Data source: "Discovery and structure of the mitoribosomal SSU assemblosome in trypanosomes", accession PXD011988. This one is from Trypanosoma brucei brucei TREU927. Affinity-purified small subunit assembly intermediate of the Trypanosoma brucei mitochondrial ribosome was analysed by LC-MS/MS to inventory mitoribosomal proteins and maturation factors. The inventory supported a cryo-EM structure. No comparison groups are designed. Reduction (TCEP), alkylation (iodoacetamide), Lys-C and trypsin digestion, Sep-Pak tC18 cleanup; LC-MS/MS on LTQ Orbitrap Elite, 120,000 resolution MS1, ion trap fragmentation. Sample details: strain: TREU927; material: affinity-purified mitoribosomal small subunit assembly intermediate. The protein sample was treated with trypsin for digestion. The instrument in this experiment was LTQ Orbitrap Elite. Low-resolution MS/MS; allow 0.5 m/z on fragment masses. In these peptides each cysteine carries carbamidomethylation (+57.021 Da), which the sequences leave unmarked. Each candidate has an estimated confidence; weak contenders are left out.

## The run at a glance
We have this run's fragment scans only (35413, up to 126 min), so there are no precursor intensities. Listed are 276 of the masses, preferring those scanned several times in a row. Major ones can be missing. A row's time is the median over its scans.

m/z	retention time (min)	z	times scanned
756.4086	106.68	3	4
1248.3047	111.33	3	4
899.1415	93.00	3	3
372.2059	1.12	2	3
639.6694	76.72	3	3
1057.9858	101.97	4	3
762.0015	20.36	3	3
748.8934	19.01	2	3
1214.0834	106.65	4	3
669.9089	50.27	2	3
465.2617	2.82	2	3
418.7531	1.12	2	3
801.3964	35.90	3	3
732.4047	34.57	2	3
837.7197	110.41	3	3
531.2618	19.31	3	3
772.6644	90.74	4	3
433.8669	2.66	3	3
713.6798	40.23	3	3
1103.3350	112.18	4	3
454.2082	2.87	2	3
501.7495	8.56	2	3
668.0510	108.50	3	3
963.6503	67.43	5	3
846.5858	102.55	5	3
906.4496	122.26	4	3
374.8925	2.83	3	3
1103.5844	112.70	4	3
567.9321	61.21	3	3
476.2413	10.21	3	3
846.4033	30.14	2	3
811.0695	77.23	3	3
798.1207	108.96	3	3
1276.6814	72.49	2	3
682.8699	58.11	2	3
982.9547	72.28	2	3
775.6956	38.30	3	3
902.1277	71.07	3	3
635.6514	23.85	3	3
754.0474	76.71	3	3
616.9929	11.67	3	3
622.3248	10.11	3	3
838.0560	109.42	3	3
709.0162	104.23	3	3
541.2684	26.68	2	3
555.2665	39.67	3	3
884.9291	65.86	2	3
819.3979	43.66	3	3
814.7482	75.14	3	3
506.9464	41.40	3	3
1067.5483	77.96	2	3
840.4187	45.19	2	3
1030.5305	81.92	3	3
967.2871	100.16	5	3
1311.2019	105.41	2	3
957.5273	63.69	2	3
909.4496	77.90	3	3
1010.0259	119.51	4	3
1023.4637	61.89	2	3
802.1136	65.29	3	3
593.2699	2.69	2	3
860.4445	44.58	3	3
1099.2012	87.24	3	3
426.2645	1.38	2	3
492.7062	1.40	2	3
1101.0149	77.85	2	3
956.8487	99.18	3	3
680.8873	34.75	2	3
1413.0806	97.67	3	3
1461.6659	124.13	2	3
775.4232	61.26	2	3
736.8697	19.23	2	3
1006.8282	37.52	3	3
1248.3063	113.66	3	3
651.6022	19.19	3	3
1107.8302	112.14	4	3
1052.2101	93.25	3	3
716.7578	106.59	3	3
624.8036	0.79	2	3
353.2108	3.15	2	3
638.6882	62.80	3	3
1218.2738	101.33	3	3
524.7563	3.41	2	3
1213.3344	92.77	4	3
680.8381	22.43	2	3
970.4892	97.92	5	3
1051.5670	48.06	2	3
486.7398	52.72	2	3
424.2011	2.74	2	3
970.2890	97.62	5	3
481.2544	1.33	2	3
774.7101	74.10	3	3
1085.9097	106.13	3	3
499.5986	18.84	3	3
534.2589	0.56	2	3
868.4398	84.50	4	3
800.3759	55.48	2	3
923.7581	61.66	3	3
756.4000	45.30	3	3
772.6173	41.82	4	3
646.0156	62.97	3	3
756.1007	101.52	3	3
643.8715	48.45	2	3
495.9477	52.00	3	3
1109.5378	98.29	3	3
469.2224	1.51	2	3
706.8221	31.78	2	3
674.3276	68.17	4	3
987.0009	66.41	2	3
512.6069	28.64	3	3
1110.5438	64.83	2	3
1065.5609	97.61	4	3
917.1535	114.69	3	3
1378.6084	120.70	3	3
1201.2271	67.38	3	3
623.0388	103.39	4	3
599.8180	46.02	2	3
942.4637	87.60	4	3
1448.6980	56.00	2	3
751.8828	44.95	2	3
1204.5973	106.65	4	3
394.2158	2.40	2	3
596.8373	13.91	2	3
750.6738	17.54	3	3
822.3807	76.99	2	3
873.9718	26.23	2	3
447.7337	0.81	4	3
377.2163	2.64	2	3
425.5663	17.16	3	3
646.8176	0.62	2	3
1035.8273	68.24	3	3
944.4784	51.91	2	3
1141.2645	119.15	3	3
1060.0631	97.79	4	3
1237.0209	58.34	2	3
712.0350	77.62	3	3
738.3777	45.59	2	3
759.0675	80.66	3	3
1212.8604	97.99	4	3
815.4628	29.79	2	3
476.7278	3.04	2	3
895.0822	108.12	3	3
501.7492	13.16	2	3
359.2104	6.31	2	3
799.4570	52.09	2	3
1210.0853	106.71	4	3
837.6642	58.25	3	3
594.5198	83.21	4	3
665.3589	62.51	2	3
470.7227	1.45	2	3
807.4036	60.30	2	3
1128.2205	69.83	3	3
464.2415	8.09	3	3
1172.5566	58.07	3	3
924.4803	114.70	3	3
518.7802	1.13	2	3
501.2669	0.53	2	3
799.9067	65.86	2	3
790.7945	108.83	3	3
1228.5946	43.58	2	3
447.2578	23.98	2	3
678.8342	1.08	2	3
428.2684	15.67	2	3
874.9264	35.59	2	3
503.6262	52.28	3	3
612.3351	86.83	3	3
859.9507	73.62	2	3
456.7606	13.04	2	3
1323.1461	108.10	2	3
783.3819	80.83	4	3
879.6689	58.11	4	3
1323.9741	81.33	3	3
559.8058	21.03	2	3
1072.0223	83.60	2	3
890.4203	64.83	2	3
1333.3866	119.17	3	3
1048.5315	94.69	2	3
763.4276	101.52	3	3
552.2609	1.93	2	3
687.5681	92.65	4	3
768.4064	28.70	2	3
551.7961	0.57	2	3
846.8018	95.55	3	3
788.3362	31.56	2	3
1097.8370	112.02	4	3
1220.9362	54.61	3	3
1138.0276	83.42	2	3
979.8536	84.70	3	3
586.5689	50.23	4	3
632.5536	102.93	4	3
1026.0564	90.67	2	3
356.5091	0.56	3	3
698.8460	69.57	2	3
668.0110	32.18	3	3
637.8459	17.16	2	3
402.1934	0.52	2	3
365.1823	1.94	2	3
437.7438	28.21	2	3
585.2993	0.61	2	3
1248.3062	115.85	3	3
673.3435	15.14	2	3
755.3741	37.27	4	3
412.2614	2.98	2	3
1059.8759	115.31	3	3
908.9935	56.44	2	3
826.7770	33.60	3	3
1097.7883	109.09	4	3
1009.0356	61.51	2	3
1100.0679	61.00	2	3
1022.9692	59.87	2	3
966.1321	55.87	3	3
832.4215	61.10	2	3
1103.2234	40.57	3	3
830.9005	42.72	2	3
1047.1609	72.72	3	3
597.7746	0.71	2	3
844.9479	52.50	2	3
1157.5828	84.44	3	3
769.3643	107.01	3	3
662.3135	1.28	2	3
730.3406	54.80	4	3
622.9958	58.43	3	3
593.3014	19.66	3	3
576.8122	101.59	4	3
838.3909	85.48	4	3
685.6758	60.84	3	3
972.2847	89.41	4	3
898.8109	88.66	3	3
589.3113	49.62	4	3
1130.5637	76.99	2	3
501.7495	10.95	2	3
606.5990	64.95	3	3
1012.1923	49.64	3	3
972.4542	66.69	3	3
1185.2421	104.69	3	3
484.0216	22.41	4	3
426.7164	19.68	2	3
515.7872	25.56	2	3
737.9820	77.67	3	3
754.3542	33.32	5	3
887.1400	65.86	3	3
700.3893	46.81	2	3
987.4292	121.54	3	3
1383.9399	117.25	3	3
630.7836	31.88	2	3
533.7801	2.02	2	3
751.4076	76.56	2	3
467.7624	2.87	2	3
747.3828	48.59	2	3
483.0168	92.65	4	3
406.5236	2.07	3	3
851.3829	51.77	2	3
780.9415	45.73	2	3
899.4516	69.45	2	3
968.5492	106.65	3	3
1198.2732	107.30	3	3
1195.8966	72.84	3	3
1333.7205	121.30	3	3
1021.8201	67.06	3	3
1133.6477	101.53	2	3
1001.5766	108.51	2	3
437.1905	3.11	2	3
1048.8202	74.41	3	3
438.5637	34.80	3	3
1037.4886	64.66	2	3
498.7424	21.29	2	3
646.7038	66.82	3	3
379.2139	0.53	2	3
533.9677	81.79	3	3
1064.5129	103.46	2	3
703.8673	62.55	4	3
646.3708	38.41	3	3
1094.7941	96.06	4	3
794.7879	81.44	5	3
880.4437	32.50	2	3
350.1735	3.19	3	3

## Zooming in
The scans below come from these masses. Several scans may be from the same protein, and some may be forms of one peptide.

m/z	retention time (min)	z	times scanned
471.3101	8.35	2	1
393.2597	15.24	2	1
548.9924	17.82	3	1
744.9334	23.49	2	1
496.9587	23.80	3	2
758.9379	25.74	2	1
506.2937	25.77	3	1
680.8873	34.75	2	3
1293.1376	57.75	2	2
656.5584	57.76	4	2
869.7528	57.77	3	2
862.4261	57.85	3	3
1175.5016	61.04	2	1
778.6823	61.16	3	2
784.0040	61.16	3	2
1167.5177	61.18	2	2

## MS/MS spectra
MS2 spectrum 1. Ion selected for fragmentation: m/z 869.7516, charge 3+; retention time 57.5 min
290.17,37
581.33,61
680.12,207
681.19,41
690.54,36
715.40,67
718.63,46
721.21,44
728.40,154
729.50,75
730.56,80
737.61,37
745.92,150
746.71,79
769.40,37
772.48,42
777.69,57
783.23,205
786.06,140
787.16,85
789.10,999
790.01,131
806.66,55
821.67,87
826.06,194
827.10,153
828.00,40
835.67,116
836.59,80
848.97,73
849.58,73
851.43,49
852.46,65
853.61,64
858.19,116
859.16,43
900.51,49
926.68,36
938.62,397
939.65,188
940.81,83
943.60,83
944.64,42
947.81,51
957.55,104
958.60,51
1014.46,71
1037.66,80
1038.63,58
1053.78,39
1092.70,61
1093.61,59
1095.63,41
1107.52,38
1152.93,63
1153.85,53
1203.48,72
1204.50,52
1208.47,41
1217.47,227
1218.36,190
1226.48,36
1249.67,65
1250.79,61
Peptide: none found

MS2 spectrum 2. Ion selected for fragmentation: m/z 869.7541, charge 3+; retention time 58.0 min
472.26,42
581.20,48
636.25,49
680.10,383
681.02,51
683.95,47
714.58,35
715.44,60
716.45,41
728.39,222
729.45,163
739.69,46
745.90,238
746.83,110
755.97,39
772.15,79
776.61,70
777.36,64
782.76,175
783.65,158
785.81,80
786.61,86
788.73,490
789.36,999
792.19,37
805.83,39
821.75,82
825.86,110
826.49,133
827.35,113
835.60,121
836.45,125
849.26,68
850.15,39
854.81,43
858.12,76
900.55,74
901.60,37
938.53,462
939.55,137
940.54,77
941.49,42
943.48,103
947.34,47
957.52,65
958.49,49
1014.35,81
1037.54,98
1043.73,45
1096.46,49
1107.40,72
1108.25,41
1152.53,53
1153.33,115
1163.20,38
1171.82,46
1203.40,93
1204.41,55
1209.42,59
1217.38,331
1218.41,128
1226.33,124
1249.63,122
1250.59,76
Peptide: AGDEGERLEYEWIVPLPQQAER with a sodium ion in place of a proton (+21.982 Da) (unlocalised)
Match probability: 90%
Could also be: none
Source protein: RESC1/2 CYTH-like domain-containing protein (28H13.250, Q586X1)
Peak assignments: 938.53 y(8), 1217.38 b(21)(2+), 728.39 y(6), 939.55 y(8) M+1, 826.49 b(14)-18(2+), 835.60 b(14)(2+), 1037.54 y(9), 1014.35 y(16)(2+), 785.81 b(13)(2+), 1152.53 b(20)(2+), 636.25 b(11)(2+), 581.20 b(6), 1171.82 y(19)(2+)

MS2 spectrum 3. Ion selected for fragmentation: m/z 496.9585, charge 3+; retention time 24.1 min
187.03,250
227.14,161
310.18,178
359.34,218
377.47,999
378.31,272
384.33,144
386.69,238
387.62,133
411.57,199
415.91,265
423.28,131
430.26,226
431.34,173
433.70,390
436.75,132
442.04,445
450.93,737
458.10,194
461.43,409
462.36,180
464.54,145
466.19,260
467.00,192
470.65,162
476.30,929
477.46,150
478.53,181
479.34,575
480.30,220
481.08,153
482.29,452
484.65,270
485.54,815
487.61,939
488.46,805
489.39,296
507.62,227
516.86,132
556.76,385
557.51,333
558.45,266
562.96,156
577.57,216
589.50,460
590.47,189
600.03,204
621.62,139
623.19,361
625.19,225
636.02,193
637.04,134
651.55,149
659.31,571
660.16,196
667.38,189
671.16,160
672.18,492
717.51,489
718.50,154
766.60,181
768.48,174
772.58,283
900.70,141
Peptide: KTATGVTLQLVETK
Match probability: 99%
Could also be: none
Source protein: RESC1/2 CYTH-like domain-containing protein (28H13.250, Q586X1)
Peak assignments: 377.47 y(3), 476.30 y(4), 450.93 b(9)(2+), 672.18 b(13)(2+), 717.51 y(6), 589.50 y(5), 442.04 b(9)-18(2+), 556.76 b(11)(2+), 772.58 b(8), 378.31 y(3) M+1, 415.91 y(7)(2+), 359.34 y(3)-18 or y(6)(2+), 590.47 y(5) M+1, 718.50 y(6) M+1, 477.46 y(4) M+1, 384.33 b(4)-18, 900.70 b(9), 621.62 b(12)(2+) or y(12)-18(2+)

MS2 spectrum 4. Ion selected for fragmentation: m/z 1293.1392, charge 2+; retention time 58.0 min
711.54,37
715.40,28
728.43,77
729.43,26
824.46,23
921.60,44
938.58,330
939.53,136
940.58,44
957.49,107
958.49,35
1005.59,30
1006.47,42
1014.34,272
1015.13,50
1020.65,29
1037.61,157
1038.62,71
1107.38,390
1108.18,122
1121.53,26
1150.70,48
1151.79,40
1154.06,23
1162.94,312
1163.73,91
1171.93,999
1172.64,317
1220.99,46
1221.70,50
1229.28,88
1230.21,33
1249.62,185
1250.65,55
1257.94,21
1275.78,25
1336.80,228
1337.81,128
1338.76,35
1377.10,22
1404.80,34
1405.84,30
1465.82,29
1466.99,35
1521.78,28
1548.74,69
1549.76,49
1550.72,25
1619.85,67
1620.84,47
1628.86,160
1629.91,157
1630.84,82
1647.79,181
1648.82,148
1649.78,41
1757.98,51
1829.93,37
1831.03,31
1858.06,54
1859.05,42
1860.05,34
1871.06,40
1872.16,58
Against scan 2, the neutral mass is about 21.98 Da lighter. The peaks in common include scan 2's y(6), y(8), y(9), y(16)(2+) and y(19)(2+).
Peptide: AGDEGERLEYEWIVPLPQQAER
Match probability: 99%
Could also be: none
Source protein: RESC1/2 CYTH-like domain-containing protein (28H13.250, Q586X1)
Peak assignments: 1171.93 y(19)(2+), 1107.38 y(18)(2+), 938.58 y(8), 1162.94 y(19)-18(2+), 1014.34 y(16)(2+), 1336.80 y(11), 1249.62 b(11), 1647.79 b(14), 1628.86 y(13), 1037.61 y(9), 1629.91 y(13) M+1, 1648.82 b(14) M+1, 1337.81 y(11) M+1, 957.49 b(9), 1229.28 y(20)(2+), 728.43 y(6), 1038.62 y(9) M+1, 1548.74 b(13), 1619.85 a(14), 1250.65 b(11) M+1, 1858.06 b(16), 1757.98 y(14), 1549.76 b(13) M+1, 1150.70 y(10), 921.60 y(8)-17, 1859.05 b(16) M+1, 1871.06 y(15), 1151.79 y(10) M+1, 1829.93 a(16), 958.49 b(9) M+1, 1465.82 y(12), 1020.65 y(9)-17, 715.40 b(7), 729.43 y(6) M+1

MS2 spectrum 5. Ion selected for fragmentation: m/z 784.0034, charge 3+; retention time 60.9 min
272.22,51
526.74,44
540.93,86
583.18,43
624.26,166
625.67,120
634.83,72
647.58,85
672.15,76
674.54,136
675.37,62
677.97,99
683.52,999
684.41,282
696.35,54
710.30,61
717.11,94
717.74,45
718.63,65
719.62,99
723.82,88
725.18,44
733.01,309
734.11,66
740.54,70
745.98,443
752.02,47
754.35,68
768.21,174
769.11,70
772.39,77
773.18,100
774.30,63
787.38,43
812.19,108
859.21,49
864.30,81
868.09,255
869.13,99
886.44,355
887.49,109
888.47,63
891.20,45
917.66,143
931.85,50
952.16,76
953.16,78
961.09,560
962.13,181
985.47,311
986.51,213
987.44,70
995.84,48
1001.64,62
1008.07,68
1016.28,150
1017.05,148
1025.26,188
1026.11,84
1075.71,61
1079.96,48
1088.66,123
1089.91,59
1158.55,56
Peptide: DSVQSVLSPELGDVVYCCER and a calcium ion in place of two protons (+37.947 Da), position not fixed by the fragments
Match probability: 90%
Could also be: none
Source protein: RESC1/2 CYTH-like domain-containing protein (28H13.250, Q586X1)
Peak assignments: 683.52 b(13)(2+), 961.09 y(16)(2+), 886.44 y(6), 985.47 y(7), 733.01 b(14)(2+), 868.09 y(14)(2+), 986.51 y(7) M+1, 1025.26 y(17)(2+), 768.21 y(12)(2+), 624.26 y(4), 917.66 y(15)(2+), 674.54 b(13)-18(2+), 1088.66 b(19)(2+), 625.67 b(12)(2+), 887.49 y(6) M+1, 719.62 y(11)(2+), 723.82 b(14)-18(2+), 540.93 b(10)(2+), 864.30 b(16)(2+), 787.38 y(5)

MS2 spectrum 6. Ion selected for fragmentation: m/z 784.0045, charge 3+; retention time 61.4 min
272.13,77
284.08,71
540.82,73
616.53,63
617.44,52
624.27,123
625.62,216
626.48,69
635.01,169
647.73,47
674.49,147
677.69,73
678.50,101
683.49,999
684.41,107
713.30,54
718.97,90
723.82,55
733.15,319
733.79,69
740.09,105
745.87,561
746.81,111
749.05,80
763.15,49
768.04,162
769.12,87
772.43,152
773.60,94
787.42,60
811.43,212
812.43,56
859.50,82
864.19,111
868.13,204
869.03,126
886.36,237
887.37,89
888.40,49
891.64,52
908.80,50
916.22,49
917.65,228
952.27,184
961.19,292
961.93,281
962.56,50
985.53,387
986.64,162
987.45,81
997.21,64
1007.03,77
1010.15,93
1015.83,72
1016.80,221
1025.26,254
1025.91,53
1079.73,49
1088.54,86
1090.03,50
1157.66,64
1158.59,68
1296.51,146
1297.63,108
Same precursor as scan 5. Recurring here: scan 5's y(5), y(6), y(7), y(12)(2+), y(14)(2+), y(15)(2+), y(16)(2+) and y(17)(2+).
Peptide: DSVQSVLSPELGDVVYCCER with a calcium ion in place of two protons (+37.947 Da); the site is not settled
Match probability: 90%
Could also be: none
Source protein: RESC1/2 CYTH-like domain-containing protein (28H13.250, Q586X1)
Peak assignments: 683.49 b(13)(2+), 985.53 y(7), 733.15 b(14)(2+), 961.19 y(16)(2+), 1025.26 y(17)(2+), 886.36 y(6), 917.65 y(15)(2+), 811.43 y(13)(2+), 868.13 y(14)(2+), 768.04 y(12)(2+), 986.64 y(7) M+1, 674.49 b(13)-18(2+), 624.27 y(4), 864.19 b(16)(2+), 887.37 y(6) M+1, 1088.54 b(19)(2+), 540.82 b(10)(2+), 284.08 b(3)-18, 1157.66 y(9), 616.53 b(6), 787.42 y(5), 723.82 b(14)-18(2+)

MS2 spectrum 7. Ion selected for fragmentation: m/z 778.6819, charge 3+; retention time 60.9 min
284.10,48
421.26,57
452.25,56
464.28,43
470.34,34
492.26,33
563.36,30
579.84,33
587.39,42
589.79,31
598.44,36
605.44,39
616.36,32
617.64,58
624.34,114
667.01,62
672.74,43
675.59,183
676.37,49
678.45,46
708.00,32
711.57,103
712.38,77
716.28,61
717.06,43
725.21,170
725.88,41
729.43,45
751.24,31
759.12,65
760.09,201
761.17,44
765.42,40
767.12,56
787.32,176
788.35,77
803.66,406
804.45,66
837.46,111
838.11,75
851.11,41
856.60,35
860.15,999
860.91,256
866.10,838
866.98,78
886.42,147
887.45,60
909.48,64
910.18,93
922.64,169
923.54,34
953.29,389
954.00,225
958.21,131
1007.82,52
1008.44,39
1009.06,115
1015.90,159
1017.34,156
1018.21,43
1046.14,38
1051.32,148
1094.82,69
Compared with scan 5, this peptide measures about 15.96 Da lighter. Recurring here: that scan's y(4), y(5) and y(6). Moved by the same mass, divided by the ion's charge: that scan's b(13)(2+) to 675.59, b(14)(2+) to 725.21, y(11)(2+) to 711.57, y(12)(2+) to 760.09, y(14)(2+) to 860.15.
Peptide: DSVQSVLSPELGDVVYCCER + a sodium ion in place of a proton (+21.982 Da) (site open)
Match probability: 90%
Could also be: none
Source protein: RESC1/2 CYTH-like domain-containing protein (28H13.250, Q586X1)
Peak assignments: 860.15 y(14)(2+), 803.66 y(13)(2+), 953.29 y(16)(2+), 760.09 y(12)(2+), 675.59 b(13)(2+), 787.32 y(5), 725.21 b(14)(2+), 1015.90 b(18)(2+), 1017.34 y(17)(2+), 886.42 y(6), 624.34 y(4), 711.57 y(11)(2+), 788.35 y(5) M+1, 909.48 y(15)(2+), 887.45 y(6) M+1, 729.43 b(7), 464.28 y(3), 616.36 b(6)

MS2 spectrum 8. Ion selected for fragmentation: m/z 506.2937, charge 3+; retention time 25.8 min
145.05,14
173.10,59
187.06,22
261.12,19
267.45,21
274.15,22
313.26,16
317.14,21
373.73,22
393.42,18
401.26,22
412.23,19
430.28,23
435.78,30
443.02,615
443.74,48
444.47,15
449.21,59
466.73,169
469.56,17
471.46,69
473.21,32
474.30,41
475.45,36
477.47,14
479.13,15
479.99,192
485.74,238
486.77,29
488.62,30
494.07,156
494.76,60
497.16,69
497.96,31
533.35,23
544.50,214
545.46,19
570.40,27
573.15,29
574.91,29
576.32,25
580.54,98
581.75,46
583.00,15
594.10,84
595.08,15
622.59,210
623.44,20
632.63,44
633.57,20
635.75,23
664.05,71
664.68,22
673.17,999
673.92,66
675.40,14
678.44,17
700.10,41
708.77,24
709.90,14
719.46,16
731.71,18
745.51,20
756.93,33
Peptide: TATGVTLQLVETKR
Match probability: 99%
Could also be: none
Source protein: RESC1/2 CYTH-like domain-containing protein (28H13.250, Q586X1)
Peak assignments: 673.17 y(12)(2+), 443.02 b(9)(2+), 544.50 y(9)(2+), 622.59 y(11)(2+), 466.73 y(13)-18(3+), 494.07 y(8)(2+), 594.10 y(10)(2+), 173.10 b(2), 430.28 b(5), 533.35 y(4), 274.15 b(3), 745.51 y(6)

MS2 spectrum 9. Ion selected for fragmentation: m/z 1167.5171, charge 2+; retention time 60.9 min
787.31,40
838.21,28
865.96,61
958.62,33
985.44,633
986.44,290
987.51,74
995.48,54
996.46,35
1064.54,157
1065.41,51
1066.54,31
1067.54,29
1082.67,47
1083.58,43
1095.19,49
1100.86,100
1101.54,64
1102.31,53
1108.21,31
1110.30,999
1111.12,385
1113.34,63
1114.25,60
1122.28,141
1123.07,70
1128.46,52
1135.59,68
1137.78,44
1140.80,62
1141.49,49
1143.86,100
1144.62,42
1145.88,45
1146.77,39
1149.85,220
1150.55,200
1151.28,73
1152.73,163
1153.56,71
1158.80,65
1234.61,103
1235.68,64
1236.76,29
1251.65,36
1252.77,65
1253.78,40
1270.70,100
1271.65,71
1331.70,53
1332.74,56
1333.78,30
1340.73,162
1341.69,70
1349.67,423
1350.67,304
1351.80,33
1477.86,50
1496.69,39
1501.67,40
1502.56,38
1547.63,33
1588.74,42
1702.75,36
Peptide: no confident match

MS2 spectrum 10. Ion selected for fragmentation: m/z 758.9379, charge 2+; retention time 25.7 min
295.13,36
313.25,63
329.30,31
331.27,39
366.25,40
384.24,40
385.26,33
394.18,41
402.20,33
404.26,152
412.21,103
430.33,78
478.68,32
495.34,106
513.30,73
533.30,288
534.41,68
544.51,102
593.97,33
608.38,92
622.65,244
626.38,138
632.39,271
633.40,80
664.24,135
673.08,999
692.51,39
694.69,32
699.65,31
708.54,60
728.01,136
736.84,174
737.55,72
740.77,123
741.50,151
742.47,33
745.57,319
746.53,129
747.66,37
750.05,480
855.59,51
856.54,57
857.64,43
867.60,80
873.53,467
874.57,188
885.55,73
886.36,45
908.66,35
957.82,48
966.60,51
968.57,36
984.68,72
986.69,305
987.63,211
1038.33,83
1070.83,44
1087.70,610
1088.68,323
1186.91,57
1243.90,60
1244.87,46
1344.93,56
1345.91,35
Same neutral mass as scan 8, in a different charge state and at about the same time. Recurring here: that scan's b(5), y(4), y(6), y(9)(2+), y(10)(2+), y(11)(2+) and y(12)(2+).
Peptide: TATGVTLQLVETKR
Match probability: 99%
Could also be: none
Source protein: RESC1/2 CYTH-like domain-containing protein (28H13.250, Q586X1)
Peak assignments: 673.08 y(12)(2+), 1087.70 y(9), 750.05 p-18(2+), 873.53 y(7), 1088.68 y(9) M+1, 745.57 y(6), 986.69 y(8), 533.30 y(4), 632.39 y(5), 622.65 y(11)(2+), 987.63 y(8) M+1, 874.57 y(7) M+1, 404.26 y(3), 626.38 b(7)-18, 746.53 y(6) M+1, 412.21 b(5)-18, 544.51 y(9)(2+), 633.40 y(5) M+1, 867.60 b(9)-18, 430.33 b(5), 885.55 b(9), 513.30 b(6)-18, 984.68 b(10), 534.41 y(4) M+1, 313.25 b(4)-18, 708.54 y(13)(2+), 1243.90 y(11), 856.54 y(7)-17, 1344.93 y(12), 966.60 b(10)-18, 855.59 y(7)-18, 1244.87 y(11) M+1, 886.36 b(9) M+1, 331.27 b(4), 968.57 y(8)-18, 1345.91 y(12) M+1, 402.20 a(5), 593.97 y(10)(2+)

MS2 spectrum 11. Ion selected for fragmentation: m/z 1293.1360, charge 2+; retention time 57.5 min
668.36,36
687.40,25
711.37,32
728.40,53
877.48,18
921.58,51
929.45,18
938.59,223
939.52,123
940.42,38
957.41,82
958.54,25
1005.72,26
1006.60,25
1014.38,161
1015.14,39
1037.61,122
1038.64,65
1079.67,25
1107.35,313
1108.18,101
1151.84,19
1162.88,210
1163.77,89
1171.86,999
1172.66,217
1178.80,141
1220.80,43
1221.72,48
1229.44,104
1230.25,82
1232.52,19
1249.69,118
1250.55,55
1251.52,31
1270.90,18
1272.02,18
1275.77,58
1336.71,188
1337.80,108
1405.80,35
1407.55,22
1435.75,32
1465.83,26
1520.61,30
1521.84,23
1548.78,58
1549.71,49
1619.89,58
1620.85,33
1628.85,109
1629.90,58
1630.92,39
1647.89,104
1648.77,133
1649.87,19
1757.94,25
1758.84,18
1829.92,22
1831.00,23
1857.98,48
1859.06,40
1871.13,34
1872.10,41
Same precursor as scan 4. The peaks in common include that scan's y(12), y(13), y(14), y(15), y(16)(2+), y(18)(2+), y(19)(2+) and y(20)(2+).
Peptide: AGDEGERLEYEWIVPLPQQAER
Match probability: 99%
Could also be: none
Source protein: RESC1/2 CYTH-like domain-containing protein (28H13.250, Q586X1)
Peak assignments: 1171.86 y(19)(2+), 1107.35 y(18)(2+), 938.59 y(8), 1162.88 y(19)-18(2+), 1336.71 y(11), 1014.38 y(16)(2+), 1037.61 y(9), 1249.69 b(11), 1628.85 y(13), 1337.80 y(11) M+1, 1647.89 b(14), 1229.44 y(20)(2+), 957.41 b(9), 1038.64 y(9) M+1, 1619.89 a(14), 1548.78 b(13), 1250.55 b(11) M+1, 728.40 y(6), 921.58 y(8)-17, 1549.71 b(13) M+1, 1857.98 b(16), 1872.10 y(15) M+1, 1859.06 b(16) M+1, 1871.13 y(15), 1435.75 b(12), 711.37 y(6)-17, 1465.83 y(12), 958.54 b(9) M+1, 1757.94 y(14), 687.40 a(7), 1829.92 a(16), 1232.52 b(11)-17, 1758.84 y(14) M+1

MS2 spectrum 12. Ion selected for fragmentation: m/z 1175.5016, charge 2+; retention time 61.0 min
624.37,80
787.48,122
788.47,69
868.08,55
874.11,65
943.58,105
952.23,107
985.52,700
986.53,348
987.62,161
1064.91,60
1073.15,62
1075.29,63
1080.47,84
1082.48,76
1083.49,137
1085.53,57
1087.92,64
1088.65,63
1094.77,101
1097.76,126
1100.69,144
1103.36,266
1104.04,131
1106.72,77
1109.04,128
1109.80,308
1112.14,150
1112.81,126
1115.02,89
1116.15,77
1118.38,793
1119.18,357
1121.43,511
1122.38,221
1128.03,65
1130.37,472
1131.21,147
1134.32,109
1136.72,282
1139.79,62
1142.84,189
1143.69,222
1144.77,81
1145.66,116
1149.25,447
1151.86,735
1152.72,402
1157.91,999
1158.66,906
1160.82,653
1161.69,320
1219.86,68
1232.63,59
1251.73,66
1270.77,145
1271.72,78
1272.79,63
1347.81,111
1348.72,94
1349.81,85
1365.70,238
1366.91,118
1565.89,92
Peptide: DSVQSVLSPELGDVVYCCER plus a calcium ion in place of two protons (+37.947 Da), site not determined
Match probability: 30%
Could also be: none
Source protein: RESC1/2 CYTH-like domain-containing protein (28H13.250, Q586X1), if the peptide is right
Peak assignments: 1157.91 y(9), 985.52 y(7), 986.53 y(7) M+1, 1365.70 b(13), 1270.77 y(10), 1100.69 y(8), 787.48 y(5), 1347.81 b(13)-18, 1565.89 y(13)-18, 1080.47 b(10), 624.37 y(4), 1271.72 y(10) M+1, 1082.48 y(8)-18, 788.47 y(5) M+1, 1139.79 y(9)-18, 1232.63 b(12)-18

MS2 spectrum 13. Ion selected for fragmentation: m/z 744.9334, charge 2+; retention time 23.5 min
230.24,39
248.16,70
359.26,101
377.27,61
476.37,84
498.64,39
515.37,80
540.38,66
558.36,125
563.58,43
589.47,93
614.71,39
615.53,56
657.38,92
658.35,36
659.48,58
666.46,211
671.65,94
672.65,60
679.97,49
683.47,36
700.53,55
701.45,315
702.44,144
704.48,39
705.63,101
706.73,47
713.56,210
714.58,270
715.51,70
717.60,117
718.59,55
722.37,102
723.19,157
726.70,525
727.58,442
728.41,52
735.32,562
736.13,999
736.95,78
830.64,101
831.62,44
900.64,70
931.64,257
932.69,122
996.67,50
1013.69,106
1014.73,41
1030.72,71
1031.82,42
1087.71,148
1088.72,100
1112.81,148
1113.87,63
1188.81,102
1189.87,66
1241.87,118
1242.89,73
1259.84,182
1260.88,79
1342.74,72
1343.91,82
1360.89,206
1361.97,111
Same neutral mass as scan 3, at another charge. Shared peaks include scan 3's b(9), y(3), y(4), y(5) and y(6).
Peptide: KTATGVTLQLVETK
Match probability: 99%
Could also be: none
Source protein: RESC1/2 CYTH-like domain-containing protein (28H13.250, Q586X1)
Peak assignments: 736.13 p-18(2+), 931.64 y(8), 1360.89 y(13), 1259.84 y(12), 1112.81 b(11), 1087.71 y(10), 558.36 b(6), 932.69 y(8) M+1, 1241.87 b(12), 717.60 y(6), 1361.97 y(13) M+1, 1013.69 b(10), 1188.81 y(11), 359.26 y(3)-18, 830.64 y(7), 1088.72 y(10) M+1, 589.47 y(5), 476.37 y(4), 1343.91 y(13)-17, 1260.88 y(12) M+1, 1030.72 y(9), 900.64 b(9), 248.16 y(2), 1189.87 y(11) M+1, 540.38 b(6)-18, 1113.87 b(11) M+1, 377.27 y(3), 659.48 b(7), 718.59 y(6) M+1, 700.53 y(6)-17, 996.67 b(10)-17, 831.62 y(7) M+1, 1031.82 y(9) M+1, 1014.73 b(10) M+1

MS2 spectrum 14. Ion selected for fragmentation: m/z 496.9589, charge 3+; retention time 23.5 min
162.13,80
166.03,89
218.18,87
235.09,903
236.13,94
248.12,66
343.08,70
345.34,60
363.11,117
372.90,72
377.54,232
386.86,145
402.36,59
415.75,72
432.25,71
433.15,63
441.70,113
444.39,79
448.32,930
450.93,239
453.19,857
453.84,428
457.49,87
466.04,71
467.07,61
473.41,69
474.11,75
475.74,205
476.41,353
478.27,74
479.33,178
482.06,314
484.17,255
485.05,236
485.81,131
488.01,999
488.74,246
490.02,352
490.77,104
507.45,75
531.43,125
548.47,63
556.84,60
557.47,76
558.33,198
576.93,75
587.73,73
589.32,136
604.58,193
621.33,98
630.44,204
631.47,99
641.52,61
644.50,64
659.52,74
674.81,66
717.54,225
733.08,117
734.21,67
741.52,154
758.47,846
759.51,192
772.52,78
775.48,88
The same precursor as scan 3. Shared peaks include scan 3's b(8), b(9)(2+), y(4), y(5) and y(6).
Peptide: KTATGVTLQLVETK
Match probability: 99%
Could also be: none
Source protein: RESC1/2 CYTH-like domain-containing protein (28H13.250, Q586X1)
Peak assignments: 476.41 y(4), 450.93 b(9)(2+), 717.54 y(6), 630.44 y(12)(2+), 558.33 b(6), 386.86 b(8)(2+), 589.32 y(5), 621.33 b(12)(2+) or y(12)-18(2+), 772.52 b(8), 659.52 b(7), 248.12 y(2), 641.52 b(7)-18, 402.36 b(4)

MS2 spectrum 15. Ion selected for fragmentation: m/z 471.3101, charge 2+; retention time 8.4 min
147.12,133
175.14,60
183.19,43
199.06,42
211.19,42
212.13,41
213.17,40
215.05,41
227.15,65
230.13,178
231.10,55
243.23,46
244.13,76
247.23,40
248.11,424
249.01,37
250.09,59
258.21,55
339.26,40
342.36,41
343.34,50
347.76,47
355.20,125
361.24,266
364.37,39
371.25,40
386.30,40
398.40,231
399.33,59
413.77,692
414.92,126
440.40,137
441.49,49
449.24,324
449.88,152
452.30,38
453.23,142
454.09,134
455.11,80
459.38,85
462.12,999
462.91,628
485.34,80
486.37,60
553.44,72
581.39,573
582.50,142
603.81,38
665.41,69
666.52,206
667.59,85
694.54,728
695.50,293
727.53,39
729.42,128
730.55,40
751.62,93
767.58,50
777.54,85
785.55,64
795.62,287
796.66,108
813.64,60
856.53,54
Peptide: RTPLIITK
Match probability: 98%
Could also be: none
Source protein: RESC1/2 CYTH-like domain-containing protein (28H13.250, Q586X1)
Peak assignments: 462.12 p-18(2+), 694.54 b(6), 581.39 b(5), 248.11 y(2), 695.50 b(6) M+1, 795.62 b(7), 361.24 y(3), 398.40 b(7)(2+), 666.52 a(6) or y(6)-18, 230.13 a(2) or y(2)-18, 582.50 b(5) M+1, 147.12 y(1), 355.20 b(3), 796.66 b(7) M+1, 777.54 b(7)-18, 553.44 a(5), 785.55 y(7), 258.21 b(2)

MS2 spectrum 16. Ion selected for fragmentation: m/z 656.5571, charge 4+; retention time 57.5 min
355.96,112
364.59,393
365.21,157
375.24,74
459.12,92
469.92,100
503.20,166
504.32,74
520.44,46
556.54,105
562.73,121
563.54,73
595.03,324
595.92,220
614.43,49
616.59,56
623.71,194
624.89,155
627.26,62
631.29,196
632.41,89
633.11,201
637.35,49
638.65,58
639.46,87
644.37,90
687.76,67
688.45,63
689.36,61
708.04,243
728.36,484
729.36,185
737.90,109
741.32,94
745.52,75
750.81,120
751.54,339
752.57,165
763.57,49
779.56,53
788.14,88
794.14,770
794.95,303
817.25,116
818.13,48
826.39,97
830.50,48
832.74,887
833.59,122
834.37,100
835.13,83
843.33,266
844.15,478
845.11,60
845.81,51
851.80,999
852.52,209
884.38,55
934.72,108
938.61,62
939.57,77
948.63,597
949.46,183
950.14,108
Peptide: no peptide assigned

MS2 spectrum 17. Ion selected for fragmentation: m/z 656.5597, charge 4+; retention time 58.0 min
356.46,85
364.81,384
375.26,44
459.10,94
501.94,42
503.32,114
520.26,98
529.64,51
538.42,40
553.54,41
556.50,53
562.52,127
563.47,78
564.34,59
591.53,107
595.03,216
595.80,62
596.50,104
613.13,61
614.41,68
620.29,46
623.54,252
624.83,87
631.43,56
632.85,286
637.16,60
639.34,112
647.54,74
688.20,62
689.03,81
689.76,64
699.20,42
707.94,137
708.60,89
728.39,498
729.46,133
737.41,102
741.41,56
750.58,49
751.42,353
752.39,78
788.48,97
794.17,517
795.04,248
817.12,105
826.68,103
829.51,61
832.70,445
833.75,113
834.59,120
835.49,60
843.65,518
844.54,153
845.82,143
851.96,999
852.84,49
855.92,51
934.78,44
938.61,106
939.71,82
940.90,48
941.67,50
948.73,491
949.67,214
Peptide: unknown

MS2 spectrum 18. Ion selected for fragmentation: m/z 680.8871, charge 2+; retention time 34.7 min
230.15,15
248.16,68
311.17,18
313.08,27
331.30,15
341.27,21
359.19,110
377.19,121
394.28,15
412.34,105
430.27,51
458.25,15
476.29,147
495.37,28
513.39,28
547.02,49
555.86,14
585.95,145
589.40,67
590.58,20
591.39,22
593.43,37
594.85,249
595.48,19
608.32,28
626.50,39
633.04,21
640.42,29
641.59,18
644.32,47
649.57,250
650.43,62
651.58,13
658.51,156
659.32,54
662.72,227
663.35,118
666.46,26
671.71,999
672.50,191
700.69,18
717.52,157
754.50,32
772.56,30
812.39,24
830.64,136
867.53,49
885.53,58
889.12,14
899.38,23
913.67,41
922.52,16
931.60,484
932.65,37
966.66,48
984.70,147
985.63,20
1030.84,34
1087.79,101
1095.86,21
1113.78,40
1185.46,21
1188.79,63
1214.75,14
Against scan 13, this peptide measures about 128.09 Da lighter. Recurring here: that scan's y(4), y(5), y(6), y(7), y(8), y(9), y(10) and y(11). Moved by the same mass: that scan's b(6) to 430.27 (b(5) here), b(9) to 772.56 (b(8) here), b(10) to 885.53 (b(9) here), b(11) to 984.70 (b(10) here), b(12) to 1113.78 (b(11) here).
Peptide: TATGVTLQLVETK
Match probability: 99%
Could also be: none
Source protein: RESC1/2 CYTH-like domain-containing protein (28H13.250, Q586X1)
Peak assignments: 671.71 p-18(2+), 931.60 y(8), 594.85 y(11)(2+), 717.52 y(6), 984.70 b(10), 476.29 y(4), 585.95 y(11)-18(2+), 830.64 y(7), 377.19 y(3), 359.19 y(3)-18 or y(6)(2+), 412.34 b(5)-18, 1087.79 y(10), 248.16 y(2), 589.40 y(5), 1188.79 y(11), 885.53 b(9), 430.27 b(5), 867.53 b(9)-18, 966.66 b(10)-18, 644.32 b(7), 913.67 y(8)-18, 1113.78 b(11), 626.50 b(7)-18, 932.65 y(8) M+1, 1030.84 y(9), 754.50 b(8)-18, 772.56 b(8), 513.39 b(6)-18, 313.08 b(4)-18, 812.39 y(7)-18, 985.63 b(10) M+1, 590.58 y(5) M+1, 1214.75 b(12)

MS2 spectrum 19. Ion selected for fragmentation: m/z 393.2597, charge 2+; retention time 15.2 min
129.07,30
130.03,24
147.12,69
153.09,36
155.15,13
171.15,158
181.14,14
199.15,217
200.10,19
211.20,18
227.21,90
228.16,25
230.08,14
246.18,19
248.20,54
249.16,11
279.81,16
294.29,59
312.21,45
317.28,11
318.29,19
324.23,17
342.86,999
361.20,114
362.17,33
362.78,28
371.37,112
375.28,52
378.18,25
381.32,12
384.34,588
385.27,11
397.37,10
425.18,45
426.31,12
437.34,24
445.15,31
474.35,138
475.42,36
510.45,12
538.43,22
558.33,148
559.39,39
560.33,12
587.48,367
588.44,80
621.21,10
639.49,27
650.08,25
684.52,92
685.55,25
Relative to scan 15, the neutral mass is about 156.10 Da lighter. The peaks in common include that scan's y(1), y(2) and y(3). Shifted by that mass: scan 15's b(3) to 199.15 (b(2) here), b(5) to 425.18 (b(4) here), b(6) to 538.43 (b(5) here), b(7) to 639.49 (b(6) here).
Peptide: TPLIITK
Match probability: 99%
Could also be: none
Source protein: RESC1/2 CYTH-like domain-containing protein (28H13.250, Q586X1)
Peak assignments: 342.86 y(6)(2+), 384.34 p-18(2+), 587.48 y(5), 199.15 b(2), 171.15 a(2), 474.35 y(4), 361.20 y(3), 684.52 y(6), 588.44 y(5) M+1, 147.12 y(1), 248.20 y(2), 425.18 b(4), 312.21 b(3), 475.42 y(4) M+1, 362.17 y(3) M+1, 129.07 y(1)-18, 639.49 b(6), 685.55 y(6) M+1, 538.43 b(5), 426.31 b(4) M+1

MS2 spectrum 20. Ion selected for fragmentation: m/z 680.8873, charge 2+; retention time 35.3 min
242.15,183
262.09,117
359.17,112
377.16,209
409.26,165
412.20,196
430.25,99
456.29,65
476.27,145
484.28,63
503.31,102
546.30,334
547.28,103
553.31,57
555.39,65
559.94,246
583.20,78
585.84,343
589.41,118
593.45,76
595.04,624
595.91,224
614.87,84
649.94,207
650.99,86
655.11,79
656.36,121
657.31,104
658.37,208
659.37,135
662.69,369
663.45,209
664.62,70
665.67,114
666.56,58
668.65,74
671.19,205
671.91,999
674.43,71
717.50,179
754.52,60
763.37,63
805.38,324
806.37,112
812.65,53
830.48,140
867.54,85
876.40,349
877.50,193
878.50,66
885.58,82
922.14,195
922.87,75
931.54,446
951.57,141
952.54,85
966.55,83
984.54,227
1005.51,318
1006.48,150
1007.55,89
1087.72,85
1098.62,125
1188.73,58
The same precursor as scan 18. Shared peaks include that scan's y(4), y(5), y(6), y(7), y(8), y(10), y(11) and y(11)(2+).
Peptide: TATGVTLQLVETK
Match probability: 99%
Could also be: none
Source protein: RESC1/2 CYTH-like domain-containing protein (28H13.250, Q586X1)
Peak assignments: 671.91 p-18(2+), 595.04 y(11)(2+), 931.54 y(8), 585.84 y(11)-18(2+), 984.54 b(10), 377.16 y(3), 412.20 b(5)-18, 717.50 y(6), 476.27 y(4), 830.48 y(7), 589.41 y(5), 359.17 y(3)-18 or y(6)(2+), 503.31 a(6), 430.25 b(5), 1087.72 y(10), 867.54 b(9)-18, 966.55 b(10)-18, 885.58 b(9), 754.52 b(8)-18, 1188.73 y(11)

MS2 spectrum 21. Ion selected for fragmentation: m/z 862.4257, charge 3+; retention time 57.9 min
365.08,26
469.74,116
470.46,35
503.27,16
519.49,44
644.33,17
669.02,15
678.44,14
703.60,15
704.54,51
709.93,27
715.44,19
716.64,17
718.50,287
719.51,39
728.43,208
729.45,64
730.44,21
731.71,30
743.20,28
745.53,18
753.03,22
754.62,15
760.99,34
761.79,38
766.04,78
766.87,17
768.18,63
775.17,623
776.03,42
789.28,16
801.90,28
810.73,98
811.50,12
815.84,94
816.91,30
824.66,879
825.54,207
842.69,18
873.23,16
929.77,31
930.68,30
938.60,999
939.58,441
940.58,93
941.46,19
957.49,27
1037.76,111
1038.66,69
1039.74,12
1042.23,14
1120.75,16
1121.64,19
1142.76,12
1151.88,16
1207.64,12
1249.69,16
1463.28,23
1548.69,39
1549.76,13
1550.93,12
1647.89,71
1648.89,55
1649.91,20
Same neutral mass as scan 11, at another charge and at about the same time. Recurring here: scan 11's b(9), b(13), b(14), y(6), y(8) and y(9).
Peptide: AGDEGERLEYEWIVPLPQQAER
Match probability: 90%
Could also be: none
Source protein: RESC1/2 CYTH-like domain-containing protein (28H13.250, Q586X1)
Peak assignments: 938.60 y(8), 824.66 b(14)(2+), 775.17 b(13)(2+), 939.58 y(8) M+1, 718.50 b(12)(2+), 728.43 y(6), 469.74 y(8)(2+), 1037.76 y(9), 815.84 b(14)-18(2+) or b(14)-17(2+), 766.04 b(13)-18(2+), 1647.89 b(14), 1038.66 y(9) M+1, 729.45 y(6) M+1, 1648.89 b(14) M+1, 519.49 y(9)(2+), 1548.69 b(13), 929.77 b(16)(2+), 957.49 b(9), 1549.76 b(13) M+1

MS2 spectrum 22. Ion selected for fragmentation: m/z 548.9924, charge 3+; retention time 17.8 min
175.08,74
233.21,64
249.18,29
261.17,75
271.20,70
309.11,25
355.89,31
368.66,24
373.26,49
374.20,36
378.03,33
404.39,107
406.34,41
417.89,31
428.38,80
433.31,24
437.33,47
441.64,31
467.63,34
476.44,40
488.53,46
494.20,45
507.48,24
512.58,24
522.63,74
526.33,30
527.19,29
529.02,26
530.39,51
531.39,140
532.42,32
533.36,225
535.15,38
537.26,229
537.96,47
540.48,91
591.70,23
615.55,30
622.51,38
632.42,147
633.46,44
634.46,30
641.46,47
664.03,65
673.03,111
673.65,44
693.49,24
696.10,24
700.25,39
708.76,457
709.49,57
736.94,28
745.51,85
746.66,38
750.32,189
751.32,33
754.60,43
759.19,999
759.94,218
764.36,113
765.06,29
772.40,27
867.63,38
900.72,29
Against scan 10, the neutral mass is about 128.09 Da heavier. Recurring here: that scan's y(3), y(4), y(5), y(6), y(11)(2+), y(12)(2+) and y(13)(2+).
Peptide: KTATGVTLQLVETKR
Match probability: 99%
Could also be: none
Source protein: RESC1/2 CYTH-like domain-containing protein (28H13.250, Q586X1)
Peak assignments: 759.19 y(14)(2+), 708.76 y(13)(2+), 533.36 y(4), 750.32 y(14)-18(2+) or y(14)-17(2+), 632.42 y(5), 673.03 y(12)(2+), 404.39 y(3), 745.51 y(6), 428.38 y(7)-18(2+), 175.08 y(1), 437.33 y(7)(2+), 633.46 y(5) M+1, 746.66 y(6) M+1, 622.51 y(11)(2+), 772.40 b(8), 507.48 b(10)(2+)

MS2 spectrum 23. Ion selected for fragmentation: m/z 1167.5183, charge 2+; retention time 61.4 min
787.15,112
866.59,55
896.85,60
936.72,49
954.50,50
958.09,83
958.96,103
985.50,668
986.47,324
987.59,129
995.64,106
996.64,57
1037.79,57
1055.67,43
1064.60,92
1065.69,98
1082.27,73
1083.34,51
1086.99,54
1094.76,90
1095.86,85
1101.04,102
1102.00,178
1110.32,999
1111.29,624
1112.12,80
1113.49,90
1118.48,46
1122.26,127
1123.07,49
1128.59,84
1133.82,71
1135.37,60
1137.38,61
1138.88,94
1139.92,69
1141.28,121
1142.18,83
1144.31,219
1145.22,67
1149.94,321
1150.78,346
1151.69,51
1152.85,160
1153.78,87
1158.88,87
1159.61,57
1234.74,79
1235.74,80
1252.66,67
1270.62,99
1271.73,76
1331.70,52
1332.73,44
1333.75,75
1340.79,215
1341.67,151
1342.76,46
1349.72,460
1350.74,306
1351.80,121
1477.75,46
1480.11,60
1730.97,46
Peptide: unidentified

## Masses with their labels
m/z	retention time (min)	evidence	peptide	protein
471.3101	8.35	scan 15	RTPLIITK	28H13.250
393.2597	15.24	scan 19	TPLIITK	28H13.250
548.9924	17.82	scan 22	KTATGVTLQLVETKR	28H13.250
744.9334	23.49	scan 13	KTATGVTLQLVETK	28H13.250
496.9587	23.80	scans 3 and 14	KTATGVTLQLVETK	28H13.250
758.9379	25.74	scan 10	TATGVTLQLVETKR	28H13.250
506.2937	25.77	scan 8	TATGVTLQLVETKR	28H13.250
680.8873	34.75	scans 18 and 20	TATGVTLQLVETK	28H13.250
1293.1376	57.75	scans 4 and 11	AGDEGERLEYEWIVPLPQQAER	28H13.250
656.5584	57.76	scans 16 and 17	unlabelled	-
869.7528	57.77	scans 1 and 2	AGDEGERLEYEWIVPLPQQAER and a sodium ion in place of a proton (+21.982 Da), position not fixed by the fragments	28H13.250
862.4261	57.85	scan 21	AGDEGERLEYEWIVPLPQQAER	28H13.250
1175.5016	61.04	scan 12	DSVQSVLSPELGDVVYCCER + a calcium ion in place of two protons (+37.947 Da) (site open) (only a guess)	28H13.250, if the peptide is right
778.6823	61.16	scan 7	DSVQSVLSPELGDVVYCCER, carrying a sodium ion in place of a proton (+21.982 Da) at an undetermined site	28H13.250
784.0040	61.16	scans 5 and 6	DSVQSVLSPELGDVVYCCER with a calcium ion in place of two protons (+37.947 Da) (unlocalised)	28H13.250
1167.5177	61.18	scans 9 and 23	unlabelled	-

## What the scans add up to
- Scans 2, 3, 4, 5, 6, 7, 8, 10, 11, 13, 14, 15, 18, 19, 20, 21 and 22: 8 peptides of RESC1/2 CYTH-like domain-containing protein (28H13.250, Q586X1). These scans cover residues 383-402 and 410-453 of its 492 residues. Scan 12 may belong here too.